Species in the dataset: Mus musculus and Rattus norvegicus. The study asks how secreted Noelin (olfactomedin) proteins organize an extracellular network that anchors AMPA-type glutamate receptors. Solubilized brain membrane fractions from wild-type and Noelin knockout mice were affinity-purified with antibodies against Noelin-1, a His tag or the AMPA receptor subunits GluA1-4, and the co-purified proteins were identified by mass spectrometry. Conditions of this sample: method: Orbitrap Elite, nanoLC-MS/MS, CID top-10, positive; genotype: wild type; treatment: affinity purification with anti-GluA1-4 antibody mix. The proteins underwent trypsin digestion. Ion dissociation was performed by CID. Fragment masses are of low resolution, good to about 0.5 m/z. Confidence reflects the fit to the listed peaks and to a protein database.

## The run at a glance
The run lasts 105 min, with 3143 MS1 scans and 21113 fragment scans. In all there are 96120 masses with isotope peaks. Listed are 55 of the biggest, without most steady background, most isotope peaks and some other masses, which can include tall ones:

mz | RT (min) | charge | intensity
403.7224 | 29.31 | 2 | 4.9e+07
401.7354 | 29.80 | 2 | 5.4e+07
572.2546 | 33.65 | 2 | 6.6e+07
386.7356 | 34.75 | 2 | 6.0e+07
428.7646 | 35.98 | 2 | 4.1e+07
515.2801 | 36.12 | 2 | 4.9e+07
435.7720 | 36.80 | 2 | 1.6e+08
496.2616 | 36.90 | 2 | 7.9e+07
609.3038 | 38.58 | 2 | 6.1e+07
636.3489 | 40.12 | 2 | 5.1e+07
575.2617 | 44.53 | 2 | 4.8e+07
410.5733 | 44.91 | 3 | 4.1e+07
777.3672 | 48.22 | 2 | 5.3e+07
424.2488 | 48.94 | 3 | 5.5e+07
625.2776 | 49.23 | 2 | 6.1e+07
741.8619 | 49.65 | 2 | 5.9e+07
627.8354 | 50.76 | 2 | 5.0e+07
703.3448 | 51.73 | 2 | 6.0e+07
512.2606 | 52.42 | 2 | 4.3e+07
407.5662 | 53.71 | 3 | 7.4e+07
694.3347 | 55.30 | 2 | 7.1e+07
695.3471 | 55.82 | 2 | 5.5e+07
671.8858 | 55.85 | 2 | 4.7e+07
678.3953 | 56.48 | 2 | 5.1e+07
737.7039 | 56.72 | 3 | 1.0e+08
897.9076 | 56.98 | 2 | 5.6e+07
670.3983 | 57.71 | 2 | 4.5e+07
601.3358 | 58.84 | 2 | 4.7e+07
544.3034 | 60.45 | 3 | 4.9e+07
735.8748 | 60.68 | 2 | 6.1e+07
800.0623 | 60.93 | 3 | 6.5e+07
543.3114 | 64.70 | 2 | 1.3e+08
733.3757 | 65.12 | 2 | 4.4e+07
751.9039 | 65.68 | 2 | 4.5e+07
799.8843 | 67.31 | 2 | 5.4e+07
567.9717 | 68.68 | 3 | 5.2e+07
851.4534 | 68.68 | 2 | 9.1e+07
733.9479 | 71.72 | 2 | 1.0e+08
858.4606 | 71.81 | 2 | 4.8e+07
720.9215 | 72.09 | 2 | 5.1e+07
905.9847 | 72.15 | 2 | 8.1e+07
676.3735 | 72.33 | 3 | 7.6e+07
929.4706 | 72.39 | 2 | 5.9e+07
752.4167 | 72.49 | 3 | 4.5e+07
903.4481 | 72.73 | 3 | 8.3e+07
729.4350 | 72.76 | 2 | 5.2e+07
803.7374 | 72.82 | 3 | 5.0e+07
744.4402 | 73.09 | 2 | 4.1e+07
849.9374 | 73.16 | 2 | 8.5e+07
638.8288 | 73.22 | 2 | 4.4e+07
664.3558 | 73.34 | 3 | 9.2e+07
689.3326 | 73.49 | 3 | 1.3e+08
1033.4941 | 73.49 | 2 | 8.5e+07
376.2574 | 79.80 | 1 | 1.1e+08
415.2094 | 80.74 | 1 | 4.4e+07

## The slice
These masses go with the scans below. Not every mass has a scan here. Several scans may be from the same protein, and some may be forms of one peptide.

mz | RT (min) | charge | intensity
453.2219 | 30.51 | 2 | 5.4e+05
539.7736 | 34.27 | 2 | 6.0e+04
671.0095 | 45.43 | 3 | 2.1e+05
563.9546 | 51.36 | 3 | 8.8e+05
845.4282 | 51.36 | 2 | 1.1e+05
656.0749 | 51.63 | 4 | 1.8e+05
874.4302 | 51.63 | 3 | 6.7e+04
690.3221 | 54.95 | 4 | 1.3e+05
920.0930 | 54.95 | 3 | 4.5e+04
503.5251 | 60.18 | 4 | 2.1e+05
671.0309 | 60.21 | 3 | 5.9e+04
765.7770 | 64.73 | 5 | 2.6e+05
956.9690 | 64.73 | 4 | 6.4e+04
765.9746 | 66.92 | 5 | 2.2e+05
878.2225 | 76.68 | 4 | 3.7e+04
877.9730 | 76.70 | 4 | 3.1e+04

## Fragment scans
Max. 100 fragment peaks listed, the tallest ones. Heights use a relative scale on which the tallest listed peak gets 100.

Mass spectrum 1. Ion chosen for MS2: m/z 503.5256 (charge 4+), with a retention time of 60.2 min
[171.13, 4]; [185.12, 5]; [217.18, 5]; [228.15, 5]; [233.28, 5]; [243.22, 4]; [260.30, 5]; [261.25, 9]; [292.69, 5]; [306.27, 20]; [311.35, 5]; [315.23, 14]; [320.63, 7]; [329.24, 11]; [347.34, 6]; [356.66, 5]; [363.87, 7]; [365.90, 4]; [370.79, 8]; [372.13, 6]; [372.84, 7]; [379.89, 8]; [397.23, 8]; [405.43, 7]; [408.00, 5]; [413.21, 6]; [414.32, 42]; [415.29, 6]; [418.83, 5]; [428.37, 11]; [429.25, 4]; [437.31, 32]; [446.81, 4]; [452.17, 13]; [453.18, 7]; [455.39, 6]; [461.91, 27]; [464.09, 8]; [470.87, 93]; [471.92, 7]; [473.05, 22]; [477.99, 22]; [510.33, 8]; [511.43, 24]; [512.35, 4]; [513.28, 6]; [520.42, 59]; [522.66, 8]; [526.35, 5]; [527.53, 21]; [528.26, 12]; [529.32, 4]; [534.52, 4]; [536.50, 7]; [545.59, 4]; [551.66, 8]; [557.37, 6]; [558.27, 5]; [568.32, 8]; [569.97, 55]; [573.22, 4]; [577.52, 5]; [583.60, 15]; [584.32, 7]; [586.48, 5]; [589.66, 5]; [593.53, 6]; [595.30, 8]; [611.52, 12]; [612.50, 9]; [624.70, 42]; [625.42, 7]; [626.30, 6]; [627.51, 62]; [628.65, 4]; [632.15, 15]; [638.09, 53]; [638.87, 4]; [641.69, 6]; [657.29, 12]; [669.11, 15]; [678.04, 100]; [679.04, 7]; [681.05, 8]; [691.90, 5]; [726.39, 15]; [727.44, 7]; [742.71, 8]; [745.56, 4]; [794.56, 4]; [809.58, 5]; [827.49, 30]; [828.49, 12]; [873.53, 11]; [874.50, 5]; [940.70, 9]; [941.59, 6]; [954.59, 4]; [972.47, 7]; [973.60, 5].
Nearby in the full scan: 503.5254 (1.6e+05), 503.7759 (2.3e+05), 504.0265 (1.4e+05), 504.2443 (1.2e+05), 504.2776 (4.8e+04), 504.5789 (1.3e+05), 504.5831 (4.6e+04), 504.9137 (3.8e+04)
Annotation: 397.23 y3, 510.33 y4, 306.27 y5^2, 726.39 y6, 827.49 y7, 414.32 y7^2, 470.87 y8^2, 520.42 y9^2, 569.97 y10^2, 627.51 y11^2, 678.04 y12^2, 595.30 y15^3, 638.09 y16^3, 228.15 b2, 528.26 b4, 657.29 b5, 329.24 b5^2, 873.53 b7, 437.31 b7^2, 972.47 b8, 461.91 y8-H2O^2, 529.32 b4 isotope, 727.44 y6 isotope, 828.49 y7 isotope, 874.50 b7 isotope, 973.60 b8 isotope
Likeliest peptide: VKNWETDVVLTDTLHLK, probability 0.99

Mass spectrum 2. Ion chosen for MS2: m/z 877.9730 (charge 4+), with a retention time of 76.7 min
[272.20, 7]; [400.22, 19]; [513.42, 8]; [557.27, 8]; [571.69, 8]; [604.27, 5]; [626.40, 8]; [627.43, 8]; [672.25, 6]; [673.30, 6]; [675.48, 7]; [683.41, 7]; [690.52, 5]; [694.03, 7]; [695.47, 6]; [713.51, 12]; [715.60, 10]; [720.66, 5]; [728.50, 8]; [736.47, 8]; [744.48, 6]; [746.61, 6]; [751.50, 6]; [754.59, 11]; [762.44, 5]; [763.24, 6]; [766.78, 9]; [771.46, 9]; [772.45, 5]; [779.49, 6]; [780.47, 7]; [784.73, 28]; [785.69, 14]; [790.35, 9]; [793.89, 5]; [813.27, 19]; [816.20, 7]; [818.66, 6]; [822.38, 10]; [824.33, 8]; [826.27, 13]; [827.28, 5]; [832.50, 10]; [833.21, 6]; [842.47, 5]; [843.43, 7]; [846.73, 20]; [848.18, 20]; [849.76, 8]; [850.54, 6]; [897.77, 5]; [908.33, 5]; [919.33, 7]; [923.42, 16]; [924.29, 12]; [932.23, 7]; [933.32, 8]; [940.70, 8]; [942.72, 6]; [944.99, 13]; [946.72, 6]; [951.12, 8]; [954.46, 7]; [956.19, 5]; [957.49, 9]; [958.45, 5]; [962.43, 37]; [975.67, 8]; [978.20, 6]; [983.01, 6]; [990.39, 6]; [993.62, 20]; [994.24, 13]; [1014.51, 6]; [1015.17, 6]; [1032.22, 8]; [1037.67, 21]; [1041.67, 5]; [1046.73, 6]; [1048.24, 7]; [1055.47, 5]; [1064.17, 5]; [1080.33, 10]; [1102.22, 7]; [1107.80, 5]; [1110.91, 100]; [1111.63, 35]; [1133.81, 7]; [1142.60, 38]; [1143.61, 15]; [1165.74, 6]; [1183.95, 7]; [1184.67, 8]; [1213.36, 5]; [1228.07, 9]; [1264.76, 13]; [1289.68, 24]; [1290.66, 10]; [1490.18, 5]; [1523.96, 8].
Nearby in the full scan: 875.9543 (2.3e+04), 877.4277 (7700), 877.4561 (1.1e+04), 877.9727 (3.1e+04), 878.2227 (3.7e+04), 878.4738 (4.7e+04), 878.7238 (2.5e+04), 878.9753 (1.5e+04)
Annotation: 272.20 y2, 400.22 y3, 513.42 y4, 626.40 y5, 713.51 y6, 832.50 y15^2, 962.43 y17^2, 1110.91 y20^2, 771.46 b7, 1142.60 b10, 1289.68 b11, 923.42 b16^2, 1228.07 b22^2, 695.47 y6-H2O, 1037.67 y9-H2O, 1264.76 y11-NH3, 772.45 b7 isotope, 1143.61 b10 isotope, 1290.66 b11 isotope
Likeliest peptide: NPTMVEVLEEFPSIQMPATLLLTQLSLLQPR, probability 0.99

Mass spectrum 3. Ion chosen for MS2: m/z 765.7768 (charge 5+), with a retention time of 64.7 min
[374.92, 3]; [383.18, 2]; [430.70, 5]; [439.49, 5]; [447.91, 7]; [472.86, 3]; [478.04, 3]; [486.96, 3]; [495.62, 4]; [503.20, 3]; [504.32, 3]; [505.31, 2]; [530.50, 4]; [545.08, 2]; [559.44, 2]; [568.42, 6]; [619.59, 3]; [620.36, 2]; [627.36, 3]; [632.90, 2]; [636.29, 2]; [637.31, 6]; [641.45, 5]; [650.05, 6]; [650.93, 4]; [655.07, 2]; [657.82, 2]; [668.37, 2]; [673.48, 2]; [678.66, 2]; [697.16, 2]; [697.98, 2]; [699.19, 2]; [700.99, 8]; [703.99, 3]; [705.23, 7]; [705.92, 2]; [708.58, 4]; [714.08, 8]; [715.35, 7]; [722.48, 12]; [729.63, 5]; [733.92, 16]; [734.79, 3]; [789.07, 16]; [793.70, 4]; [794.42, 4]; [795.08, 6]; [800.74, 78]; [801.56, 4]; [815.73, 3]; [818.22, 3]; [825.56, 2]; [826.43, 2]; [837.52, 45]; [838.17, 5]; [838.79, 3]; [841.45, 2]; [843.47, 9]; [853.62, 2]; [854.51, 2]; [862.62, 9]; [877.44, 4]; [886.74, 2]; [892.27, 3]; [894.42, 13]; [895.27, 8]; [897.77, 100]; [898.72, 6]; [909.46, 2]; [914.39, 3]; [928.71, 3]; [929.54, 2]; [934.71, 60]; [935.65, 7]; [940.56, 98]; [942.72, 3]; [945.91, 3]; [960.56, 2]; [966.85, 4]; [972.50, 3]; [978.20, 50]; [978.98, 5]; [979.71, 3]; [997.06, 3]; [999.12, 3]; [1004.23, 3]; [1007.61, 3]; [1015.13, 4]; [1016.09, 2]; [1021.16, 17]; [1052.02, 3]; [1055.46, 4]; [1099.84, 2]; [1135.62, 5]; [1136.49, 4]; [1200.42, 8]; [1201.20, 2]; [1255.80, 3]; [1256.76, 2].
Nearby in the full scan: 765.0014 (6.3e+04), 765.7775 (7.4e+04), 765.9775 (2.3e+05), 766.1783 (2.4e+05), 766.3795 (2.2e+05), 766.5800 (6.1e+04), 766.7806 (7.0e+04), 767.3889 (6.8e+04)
Annotation: 715.35 y6, 789.07 y14^2, 862.62 y15^2, 940.56 y17^2, 1200.42 y22^2, 800.74 y22^3, 843.47 y23^3, 897.77 y24^3, 978.20 y26^3, 1021.16 y27^3, 637.31 b6, 894.42 b8, 1007.61 b9, 1135.62 b10, 714.08 b12^2, 895.27 b8 isotope, 1136.49 b10 isotope
Likeliest peptide: LHTNGNQELQYQPGDHLGVFPGNHEDLVNALIER, probability 0.99

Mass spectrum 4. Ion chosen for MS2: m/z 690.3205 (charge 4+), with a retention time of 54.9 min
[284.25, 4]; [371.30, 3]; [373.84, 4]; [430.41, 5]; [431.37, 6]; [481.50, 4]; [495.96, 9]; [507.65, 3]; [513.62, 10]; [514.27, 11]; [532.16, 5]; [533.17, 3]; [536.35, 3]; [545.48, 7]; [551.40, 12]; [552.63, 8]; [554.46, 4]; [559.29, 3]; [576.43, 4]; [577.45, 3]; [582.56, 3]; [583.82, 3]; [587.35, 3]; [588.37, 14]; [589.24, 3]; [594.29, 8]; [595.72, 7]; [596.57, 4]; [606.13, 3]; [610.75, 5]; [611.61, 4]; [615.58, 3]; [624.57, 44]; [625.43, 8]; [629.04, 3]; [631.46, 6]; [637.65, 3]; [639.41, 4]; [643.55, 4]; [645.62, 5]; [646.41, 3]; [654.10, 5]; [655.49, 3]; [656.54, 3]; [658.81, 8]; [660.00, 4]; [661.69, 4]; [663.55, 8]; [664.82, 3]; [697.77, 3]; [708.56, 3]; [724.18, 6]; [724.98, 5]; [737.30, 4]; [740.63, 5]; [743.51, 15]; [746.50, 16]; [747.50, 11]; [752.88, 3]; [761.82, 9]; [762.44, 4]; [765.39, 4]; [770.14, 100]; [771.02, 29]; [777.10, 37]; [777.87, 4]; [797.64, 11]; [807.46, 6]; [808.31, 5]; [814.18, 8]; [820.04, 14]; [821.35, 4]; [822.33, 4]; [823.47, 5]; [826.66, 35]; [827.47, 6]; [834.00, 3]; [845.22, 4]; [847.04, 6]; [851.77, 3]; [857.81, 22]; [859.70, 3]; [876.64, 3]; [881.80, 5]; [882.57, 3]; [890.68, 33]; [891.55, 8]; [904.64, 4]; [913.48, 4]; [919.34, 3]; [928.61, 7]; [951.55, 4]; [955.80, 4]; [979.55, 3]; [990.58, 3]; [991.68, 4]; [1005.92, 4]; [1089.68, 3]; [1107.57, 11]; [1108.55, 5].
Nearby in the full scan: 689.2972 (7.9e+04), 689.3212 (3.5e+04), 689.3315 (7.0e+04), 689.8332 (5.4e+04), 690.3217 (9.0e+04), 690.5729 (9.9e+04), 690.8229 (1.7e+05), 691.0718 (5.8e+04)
Annotation: 746.50 y6, 990.58 y8, 495.96 y8^2, 624.57 y11^2, 770.14 y13^2, 513.62 y13^3, 826.66 y14^2, 551.40 y14^3, 890.68 y15^2, 777.10 y20^3, 857.81 y22^3, 979.55 b9, 1107.57 b10, 514.27 b5-H2O, 820.04 y21^3 or b15-NH3^2, 1108.55 b10 isotope
Likeliest peptide: STLETGC[Carbamidomethyl]TEQIC[Carbamidomethyl]MGSIMLPSHHIR, probability 0.99

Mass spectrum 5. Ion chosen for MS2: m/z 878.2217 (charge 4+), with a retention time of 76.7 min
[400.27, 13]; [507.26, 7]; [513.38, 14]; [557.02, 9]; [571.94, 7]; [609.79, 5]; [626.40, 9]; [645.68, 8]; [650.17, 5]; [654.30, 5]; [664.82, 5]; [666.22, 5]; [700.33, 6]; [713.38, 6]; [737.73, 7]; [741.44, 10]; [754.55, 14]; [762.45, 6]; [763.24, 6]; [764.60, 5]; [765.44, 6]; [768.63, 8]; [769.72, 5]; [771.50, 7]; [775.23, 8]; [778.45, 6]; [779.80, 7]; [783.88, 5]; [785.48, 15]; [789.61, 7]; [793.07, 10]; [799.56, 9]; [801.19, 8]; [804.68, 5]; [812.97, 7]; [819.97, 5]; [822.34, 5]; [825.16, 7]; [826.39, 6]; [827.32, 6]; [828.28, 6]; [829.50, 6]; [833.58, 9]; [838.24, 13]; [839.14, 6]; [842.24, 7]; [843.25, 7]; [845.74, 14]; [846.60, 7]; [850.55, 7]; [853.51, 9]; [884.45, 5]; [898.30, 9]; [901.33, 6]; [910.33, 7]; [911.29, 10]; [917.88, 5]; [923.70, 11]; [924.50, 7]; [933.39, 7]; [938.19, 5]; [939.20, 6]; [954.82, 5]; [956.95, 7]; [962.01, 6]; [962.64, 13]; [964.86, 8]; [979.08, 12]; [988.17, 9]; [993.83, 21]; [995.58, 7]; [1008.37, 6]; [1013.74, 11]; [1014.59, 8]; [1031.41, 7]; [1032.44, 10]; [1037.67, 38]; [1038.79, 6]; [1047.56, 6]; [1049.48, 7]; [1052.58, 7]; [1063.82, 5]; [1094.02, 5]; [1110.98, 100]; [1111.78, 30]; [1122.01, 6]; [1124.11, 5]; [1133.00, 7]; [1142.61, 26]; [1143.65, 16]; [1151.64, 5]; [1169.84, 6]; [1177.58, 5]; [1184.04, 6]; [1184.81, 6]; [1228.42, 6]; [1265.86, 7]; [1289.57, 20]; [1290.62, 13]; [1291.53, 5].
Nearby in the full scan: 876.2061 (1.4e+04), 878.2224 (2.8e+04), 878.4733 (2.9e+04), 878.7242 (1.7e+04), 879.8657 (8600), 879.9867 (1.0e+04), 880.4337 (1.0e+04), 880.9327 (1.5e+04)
Annotation: 400.27 y3, 513.38 y4, 626.40 y5, 898.30 y16^2, 1110.98 y20^2, 771.50 b7, 884.45 b8, 1142.61 b10, 1289.57 b11, 923.70 b16^2, 1037.67 y9-H2O, 995.58 b9-H2O, 1038.79 y9-H2O isotope, 1143.65 b10 isotope, 1290.62 b11 isotope
Likeliest peptide: NPTMVEVLEEFPSIQMPATLLLTQLSLLQPR as its M+1 isotope, probability 0.80; or NPTMVEVLEEFPSIQ[Deamidated]MPATLLLTQLSLLQPR, probability 0.05; or something else, probability 0.15
A deamidated peptide is hard to tell from a heavier isotope of the unmodified one.

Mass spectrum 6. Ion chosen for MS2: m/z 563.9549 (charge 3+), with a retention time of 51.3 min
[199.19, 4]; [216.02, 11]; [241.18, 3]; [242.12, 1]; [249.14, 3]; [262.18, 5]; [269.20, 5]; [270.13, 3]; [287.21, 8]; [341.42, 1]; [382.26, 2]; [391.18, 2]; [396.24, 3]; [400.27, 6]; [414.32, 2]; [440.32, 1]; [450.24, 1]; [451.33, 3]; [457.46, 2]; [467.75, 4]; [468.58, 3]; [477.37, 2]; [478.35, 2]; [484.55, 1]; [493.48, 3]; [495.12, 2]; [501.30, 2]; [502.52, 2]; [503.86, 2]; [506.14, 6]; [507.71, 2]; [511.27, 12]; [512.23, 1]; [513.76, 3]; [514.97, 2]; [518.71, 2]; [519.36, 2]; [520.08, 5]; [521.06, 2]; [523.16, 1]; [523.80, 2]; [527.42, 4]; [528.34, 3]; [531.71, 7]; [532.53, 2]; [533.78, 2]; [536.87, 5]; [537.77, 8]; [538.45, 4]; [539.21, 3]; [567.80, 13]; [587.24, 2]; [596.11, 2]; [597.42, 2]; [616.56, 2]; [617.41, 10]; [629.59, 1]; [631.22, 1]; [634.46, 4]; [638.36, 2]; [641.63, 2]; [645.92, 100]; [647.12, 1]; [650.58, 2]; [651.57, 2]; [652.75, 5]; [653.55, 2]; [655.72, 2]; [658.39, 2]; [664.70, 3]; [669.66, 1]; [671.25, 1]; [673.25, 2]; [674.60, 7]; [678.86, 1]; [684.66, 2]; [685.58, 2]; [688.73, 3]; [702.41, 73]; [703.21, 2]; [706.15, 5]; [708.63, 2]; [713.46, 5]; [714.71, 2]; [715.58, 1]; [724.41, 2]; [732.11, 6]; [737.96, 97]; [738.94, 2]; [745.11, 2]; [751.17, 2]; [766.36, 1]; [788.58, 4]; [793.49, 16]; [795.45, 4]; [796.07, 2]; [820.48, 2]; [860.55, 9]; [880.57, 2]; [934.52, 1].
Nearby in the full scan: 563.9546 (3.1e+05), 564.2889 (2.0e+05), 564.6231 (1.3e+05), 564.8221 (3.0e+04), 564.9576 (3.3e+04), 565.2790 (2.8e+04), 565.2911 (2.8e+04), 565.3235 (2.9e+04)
Annotation: 262.18 y2, 391.18 y3, 467.75 y7^2, 511.27 y8^2, 567.80 y9^2, 617.41 y10^2, 645.92 y11^2, 702.41 y12^2, 737.96 y13^2, 788.58 y14^2, 216.02 b2, 287.21 b3, 400.27 b4, 382.26 b4-H2O
Likeliest peptide: NTALGVISNWKDESR, probability 0.99

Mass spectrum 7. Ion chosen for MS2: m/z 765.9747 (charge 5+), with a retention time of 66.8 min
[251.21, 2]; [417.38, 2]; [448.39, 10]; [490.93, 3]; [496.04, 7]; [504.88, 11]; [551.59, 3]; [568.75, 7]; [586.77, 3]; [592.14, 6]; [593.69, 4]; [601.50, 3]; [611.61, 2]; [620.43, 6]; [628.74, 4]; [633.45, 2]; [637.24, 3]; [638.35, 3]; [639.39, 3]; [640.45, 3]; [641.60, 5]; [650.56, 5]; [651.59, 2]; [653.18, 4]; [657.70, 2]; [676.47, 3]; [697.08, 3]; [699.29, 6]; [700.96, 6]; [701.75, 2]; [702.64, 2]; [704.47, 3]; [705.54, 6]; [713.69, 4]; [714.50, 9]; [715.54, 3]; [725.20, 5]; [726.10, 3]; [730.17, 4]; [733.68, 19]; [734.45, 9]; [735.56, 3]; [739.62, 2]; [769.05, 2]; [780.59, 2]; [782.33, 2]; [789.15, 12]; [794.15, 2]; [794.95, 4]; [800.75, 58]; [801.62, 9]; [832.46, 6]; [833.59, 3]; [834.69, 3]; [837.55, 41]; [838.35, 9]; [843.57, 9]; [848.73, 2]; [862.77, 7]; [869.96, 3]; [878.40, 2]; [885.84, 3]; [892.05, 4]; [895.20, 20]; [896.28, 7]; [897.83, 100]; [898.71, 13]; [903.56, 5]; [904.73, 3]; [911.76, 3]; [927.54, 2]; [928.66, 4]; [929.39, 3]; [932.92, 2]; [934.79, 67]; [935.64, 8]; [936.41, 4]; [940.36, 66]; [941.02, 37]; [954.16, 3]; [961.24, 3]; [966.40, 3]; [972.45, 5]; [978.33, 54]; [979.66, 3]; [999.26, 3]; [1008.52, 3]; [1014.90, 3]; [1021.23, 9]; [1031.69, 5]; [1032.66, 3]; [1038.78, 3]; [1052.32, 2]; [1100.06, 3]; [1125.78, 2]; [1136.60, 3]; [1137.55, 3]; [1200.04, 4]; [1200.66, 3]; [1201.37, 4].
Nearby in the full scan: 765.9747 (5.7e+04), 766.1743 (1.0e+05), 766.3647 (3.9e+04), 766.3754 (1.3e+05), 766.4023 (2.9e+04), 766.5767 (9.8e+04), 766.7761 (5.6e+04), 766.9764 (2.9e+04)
Against scan 3, this peptide measures about 0.99 Da heavier. The peaks in common include that scan's b12^2, y14^2, y22^3, y23^3, y24^3, y26^3 and y27^3.
Annotation: 417.38 y3, 601.50 y5, 927.54 y8, 789.15 y14^2, 800.75 y22^3, 843.57 y23^3, 897.83 y24^3, 978.33 y26^3, 1021.23 y27^3, 251.21 b2, 638.35 b6, 895.20 b8, 448.39 b8^2, 1008.52 b9, 504.88 b9^2, 1136.60 b10, 714.50 b12^2, 940.36 y17^2 or y25^3, 896.28 b8 isotope
Likeliest peptide: LHTN[Deamidated]GNQELQYQPGDHLGVFPGNHEDLVNALIER, probability 0.70; or LHTNGN[Deamidated]QELQYQPGDHLGVFPGNHEDLVNALIER, probability 0.15; or LHTNGNQ[Deamidated]ELQYQPGDHLGVFPGNHEDLVNALIER, probability 0.05
The peaks do not settle the modification site.

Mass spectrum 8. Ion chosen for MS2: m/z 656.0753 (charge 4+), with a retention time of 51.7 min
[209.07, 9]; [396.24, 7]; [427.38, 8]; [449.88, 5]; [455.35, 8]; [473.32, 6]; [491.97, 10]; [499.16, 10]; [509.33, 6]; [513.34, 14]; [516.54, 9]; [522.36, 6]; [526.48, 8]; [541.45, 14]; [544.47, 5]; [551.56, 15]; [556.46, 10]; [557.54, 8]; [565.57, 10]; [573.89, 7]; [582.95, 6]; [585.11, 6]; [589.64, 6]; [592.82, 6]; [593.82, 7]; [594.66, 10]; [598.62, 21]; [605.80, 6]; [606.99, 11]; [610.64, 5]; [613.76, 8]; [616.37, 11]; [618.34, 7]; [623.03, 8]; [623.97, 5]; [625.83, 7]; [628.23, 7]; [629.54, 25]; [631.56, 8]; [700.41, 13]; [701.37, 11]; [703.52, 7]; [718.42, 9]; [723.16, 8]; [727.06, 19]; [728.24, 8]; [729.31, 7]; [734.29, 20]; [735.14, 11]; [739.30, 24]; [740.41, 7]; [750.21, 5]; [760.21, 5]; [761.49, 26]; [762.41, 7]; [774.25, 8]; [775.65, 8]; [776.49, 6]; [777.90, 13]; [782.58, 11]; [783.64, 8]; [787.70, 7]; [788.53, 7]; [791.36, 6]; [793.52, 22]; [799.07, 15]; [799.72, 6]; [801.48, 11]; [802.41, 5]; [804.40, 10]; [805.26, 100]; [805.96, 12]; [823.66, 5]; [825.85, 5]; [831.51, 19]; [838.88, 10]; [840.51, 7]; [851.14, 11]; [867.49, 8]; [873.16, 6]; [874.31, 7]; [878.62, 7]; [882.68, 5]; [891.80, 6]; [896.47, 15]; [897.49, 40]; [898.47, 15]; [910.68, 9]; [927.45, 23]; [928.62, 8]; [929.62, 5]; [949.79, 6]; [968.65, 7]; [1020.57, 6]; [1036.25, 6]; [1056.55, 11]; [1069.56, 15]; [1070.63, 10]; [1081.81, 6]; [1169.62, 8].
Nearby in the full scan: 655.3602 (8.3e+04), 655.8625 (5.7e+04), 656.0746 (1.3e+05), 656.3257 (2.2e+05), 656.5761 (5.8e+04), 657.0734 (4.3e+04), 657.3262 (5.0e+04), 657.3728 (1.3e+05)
Annotation: 551.56 y4, 739.30 y6, 840.51 y7, 927.45 y8, 1056.55 y9, 1169.62 y10, 805.26 y20^3, 209.07 b2, 427.38 b7^2, 491.97 b8^2, 598.62 b10^2, 727.06 b12^2, 838.88 b14-H2O^2, 541.45 b9^2 or y14-H2O^3, 740.41 y6 isotope, 928.62 y8 isotope
Likeliest peptide: AHMDRLEEVNKEIESTSTYQLK, probability 0.99

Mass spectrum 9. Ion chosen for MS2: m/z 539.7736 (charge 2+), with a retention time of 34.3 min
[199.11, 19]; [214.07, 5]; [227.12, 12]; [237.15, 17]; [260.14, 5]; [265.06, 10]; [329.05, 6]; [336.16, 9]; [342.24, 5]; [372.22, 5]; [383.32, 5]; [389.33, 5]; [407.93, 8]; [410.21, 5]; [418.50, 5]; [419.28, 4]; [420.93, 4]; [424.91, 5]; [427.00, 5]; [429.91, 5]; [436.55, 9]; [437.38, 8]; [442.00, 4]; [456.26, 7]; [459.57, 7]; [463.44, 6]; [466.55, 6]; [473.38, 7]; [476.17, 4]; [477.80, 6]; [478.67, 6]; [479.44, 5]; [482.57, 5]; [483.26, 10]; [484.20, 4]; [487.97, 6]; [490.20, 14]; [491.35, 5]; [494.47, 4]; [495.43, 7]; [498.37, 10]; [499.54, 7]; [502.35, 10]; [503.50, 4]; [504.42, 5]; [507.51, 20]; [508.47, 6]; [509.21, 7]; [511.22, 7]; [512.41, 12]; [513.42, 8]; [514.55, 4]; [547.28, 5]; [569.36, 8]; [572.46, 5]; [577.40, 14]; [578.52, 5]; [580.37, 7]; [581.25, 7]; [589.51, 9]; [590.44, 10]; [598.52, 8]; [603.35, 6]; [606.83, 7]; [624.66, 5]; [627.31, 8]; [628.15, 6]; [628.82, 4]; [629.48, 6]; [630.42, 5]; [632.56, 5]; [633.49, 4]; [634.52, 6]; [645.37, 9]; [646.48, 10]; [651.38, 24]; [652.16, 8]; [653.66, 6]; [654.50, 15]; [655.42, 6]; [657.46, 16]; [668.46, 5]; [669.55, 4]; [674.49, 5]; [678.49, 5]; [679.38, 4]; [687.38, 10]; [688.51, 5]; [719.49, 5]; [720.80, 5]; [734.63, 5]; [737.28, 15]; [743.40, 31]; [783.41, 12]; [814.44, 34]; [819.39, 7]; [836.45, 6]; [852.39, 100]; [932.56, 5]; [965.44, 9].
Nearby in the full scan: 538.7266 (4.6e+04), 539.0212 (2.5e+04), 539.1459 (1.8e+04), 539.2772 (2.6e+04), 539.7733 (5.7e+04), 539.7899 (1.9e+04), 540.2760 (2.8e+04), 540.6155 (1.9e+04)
Annotation: 260.14 y2, 389.33 y3, 490.20 y4, 577.40 y5, 737.28 y6, 852.39 y7, 965.44 y8, 483.26 y8^2, 227.12 b2, 342.24 b3, 502.35 b4, 819.39 b7, 932.56 b8, 372.22 y3-NH3, 199.11 a2, 491.35 y4 isotope, 503.50 b4 isotope, 578.52 y5 isotope
Likeliest peptide: LLDC[Carbamidomethyl]STEIK, probability 0.99

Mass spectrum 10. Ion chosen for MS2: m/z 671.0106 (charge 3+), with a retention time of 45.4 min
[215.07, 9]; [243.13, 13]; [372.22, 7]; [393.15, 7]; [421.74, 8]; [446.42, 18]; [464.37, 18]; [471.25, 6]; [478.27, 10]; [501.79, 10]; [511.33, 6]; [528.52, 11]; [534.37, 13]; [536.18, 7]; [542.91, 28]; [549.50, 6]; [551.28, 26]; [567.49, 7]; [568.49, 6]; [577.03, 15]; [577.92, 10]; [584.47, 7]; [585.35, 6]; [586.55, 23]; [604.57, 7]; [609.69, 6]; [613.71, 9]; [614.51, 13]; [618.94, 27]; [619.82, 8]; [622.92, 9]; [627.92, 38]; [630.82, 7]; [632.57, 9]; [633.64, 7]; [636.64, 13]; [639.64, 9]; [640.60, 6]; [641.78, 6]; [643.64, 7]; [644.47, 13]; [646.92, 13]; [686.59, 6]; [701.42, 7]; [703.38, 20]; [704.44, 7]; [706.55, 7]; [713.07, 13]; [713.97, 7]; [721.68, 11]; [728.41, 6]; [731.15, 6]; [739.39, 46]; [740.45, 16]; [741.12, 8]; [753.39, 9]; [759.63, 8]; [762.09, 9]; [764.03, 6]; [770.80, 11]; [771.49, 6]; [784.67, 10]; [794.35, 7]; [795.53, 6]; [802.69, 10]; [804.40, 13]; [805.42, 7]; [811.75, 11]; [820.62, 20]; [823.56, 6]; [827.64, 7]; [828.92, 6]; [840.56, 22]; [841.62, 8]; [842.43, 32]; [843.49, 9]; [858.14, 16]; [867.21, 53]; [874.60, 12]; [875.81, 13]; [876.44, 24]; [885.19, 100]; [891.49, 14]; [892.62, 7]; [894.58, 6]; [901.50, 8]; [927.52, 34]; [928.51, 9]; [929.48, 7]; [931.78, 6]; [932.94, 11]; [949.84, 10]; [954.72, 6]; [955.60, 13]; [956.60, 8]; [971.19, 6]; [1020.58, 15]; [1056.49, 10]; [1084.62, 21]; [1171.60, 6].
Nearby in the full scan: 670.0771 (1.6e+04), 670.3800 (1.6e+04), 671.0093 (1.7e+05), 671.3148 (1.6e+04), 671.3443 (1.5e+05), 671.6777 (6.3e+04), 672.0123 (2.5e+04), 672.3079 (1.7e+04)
Against scan 8, this peptide measures about 610.26 Da lighter. The peaks in common include that scan's y4, y6, y7, y8 and y9. Shifted by that mass, divided by the ion's charge: scan 8's b12^2 to 421.74 (b7^2 here).
Annotation: 551.28 y4, 739.39 y6, 840.56 y7, 927.52 y8, 464.37 y8^2, 1056.49 y9, 770.80 y13^2, 820.62 y14^2, 885.19 y15^2, 949.84 y16^2, 243.13 b2, 372.22 b3, 471.25 b4, 842.43 b7, 421.74 b7^2, 955.60 b8, 478.27 b8^2, 1084.62 b9, 542.91 b9^2, 1171.60 b10, 586.55 b10^2, 932.94 b16^2, 627.92 b11-H2O^2, 215.07 a2, 740.45 y6 isotope, 841.62 y7 isotope, 843.49 b7 isotope, 928.51 y8 isotope, 956.60 b8 isotope
Likeliest peptide: LEEVNKEIESTSTYQLK, probability 0.99

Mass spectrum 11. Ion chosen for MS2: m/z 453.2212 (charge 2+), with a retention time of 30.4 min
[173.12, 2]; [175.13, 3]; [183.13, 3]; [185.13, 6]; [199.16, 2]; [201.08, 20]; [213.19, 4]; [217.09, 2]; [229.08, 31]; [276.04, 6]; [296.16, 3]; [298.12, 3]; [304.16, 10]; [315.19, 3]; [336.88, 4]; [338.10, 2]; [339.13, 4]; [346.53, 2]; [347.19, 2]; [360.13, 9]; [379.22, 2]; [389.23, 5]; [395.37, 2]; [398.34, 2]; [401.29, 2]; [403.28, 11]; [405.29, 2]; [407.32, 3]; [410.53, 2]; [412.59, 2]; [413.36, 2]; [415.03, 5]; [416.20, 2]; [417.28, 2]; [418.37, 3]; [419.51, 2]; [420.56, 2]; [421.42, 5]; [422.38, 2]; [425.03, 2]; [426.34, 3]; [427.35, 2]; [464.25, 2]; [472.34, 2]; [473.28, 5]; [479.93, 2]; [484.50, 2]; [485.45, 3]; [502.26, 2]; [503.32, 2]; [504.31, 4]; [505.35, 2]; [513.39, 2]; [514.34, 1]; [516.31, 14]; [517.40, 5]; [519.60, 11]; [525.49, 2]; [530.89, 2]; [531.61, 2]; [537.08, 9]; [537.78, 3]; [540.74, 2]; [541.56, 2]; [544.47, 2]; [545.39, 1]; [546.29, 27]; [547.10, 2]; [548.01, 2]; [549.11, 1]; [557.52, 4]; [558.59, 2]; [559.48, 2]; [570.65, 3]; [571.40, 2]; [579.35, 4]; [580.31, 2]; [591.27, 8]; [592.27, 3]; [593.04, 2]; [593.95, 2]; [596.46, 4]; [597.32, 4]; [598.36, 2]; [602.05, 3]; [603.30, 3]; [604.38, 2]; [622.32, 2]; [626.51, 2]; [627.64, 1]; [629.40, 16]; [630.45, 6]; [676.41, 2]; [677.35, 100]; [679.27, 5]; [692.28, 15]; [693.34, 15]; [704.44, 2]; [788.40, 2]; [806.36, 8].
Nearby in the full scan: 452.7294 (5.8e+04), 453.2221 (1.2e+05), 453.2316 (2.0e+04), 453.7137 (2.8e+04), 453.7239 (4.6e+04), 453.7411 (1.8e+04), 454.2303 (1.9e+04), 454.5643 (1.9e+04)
Annotation: 175.13 y1, 304.16 y2, 546.29 y4, 677.35 y5, 806.36 y6, 229.08 b2, 360.13 b3, 473.28 b4, 788.40 y6-H2O, 201.08 a2, 547.10 y4 isotope
Likeliest peptide: VEMLEER, probability 0.98

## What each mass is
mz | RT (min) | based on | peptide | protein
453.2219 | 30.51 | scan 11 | VEMLEER | Nos1
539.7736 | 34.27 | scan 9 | LLDC[Carbamidomethyl]STEIK | Usp25
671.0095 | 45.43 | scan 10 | LEEVNKEIESTSTYQLK | Nos1
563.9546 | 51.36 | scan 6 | NTALGVISNWKDESR | Nos1
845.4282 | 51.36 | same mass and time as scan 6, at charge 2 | NTALGVISNWKDESR | Nos1
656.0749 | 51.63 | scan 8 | AHMDRLEEVNKEIESTSTYQLK | Nos1
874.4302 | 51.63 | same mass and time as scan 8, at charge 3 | AHMDRLEEVNKEIESTSTYQLK | Nos1
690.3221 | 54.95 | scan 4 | STLETGC[Carbamidomethyl]TEQIC[Carbamidomethyl]MGSIMLPSHHIR | Nos1
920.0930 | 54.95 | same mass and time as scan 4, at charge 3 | STLETGC[Carbamidomethyl]TEQIC[Carbamidomethyl]MGSIMLPSHHIR | Nos1
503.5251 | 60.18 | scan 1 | VKNWETDVVLTDTLHLK | Nos1
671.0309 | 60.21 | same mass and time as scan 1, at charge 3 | VKNWETDVVLTDTLHLK | Nos1
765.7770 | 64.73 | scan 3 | LHTNGNQELQYQPGDHLGVFPGNHEDLVNALIER | Nos1
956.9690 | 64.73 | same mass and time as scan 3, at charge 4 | LHTNGNQELQYQPGDHLGVFPGNHEDLVNALIER | Nos1
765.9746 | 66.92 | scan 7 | LHTN[Deamidated]GNQELQYQPGDHLGVFPGNHEDLVNALIER (site uncertain) | Nos1
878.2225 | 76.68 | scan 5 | NPTMVEVLEEFPSIQMPATLLLTQLSLLQPR as its M+1 isotope (uncertain) | Nos1
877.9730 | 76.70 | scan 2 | NPTMVEVLEEFPSIQMPATLLLTQLSLLQPR | Nos1

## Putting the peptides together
- Scans 1, 2, 3, 4, 5, 6, 7, 8, 10 and 11: 8 peptides of Nitric oxide synthase 1 (Nos1, Q9Z0J4). These scans cover residues 303-343, 376-397, 1017-1050, 1063-1084 and 1143-1173 of its 1429 residues.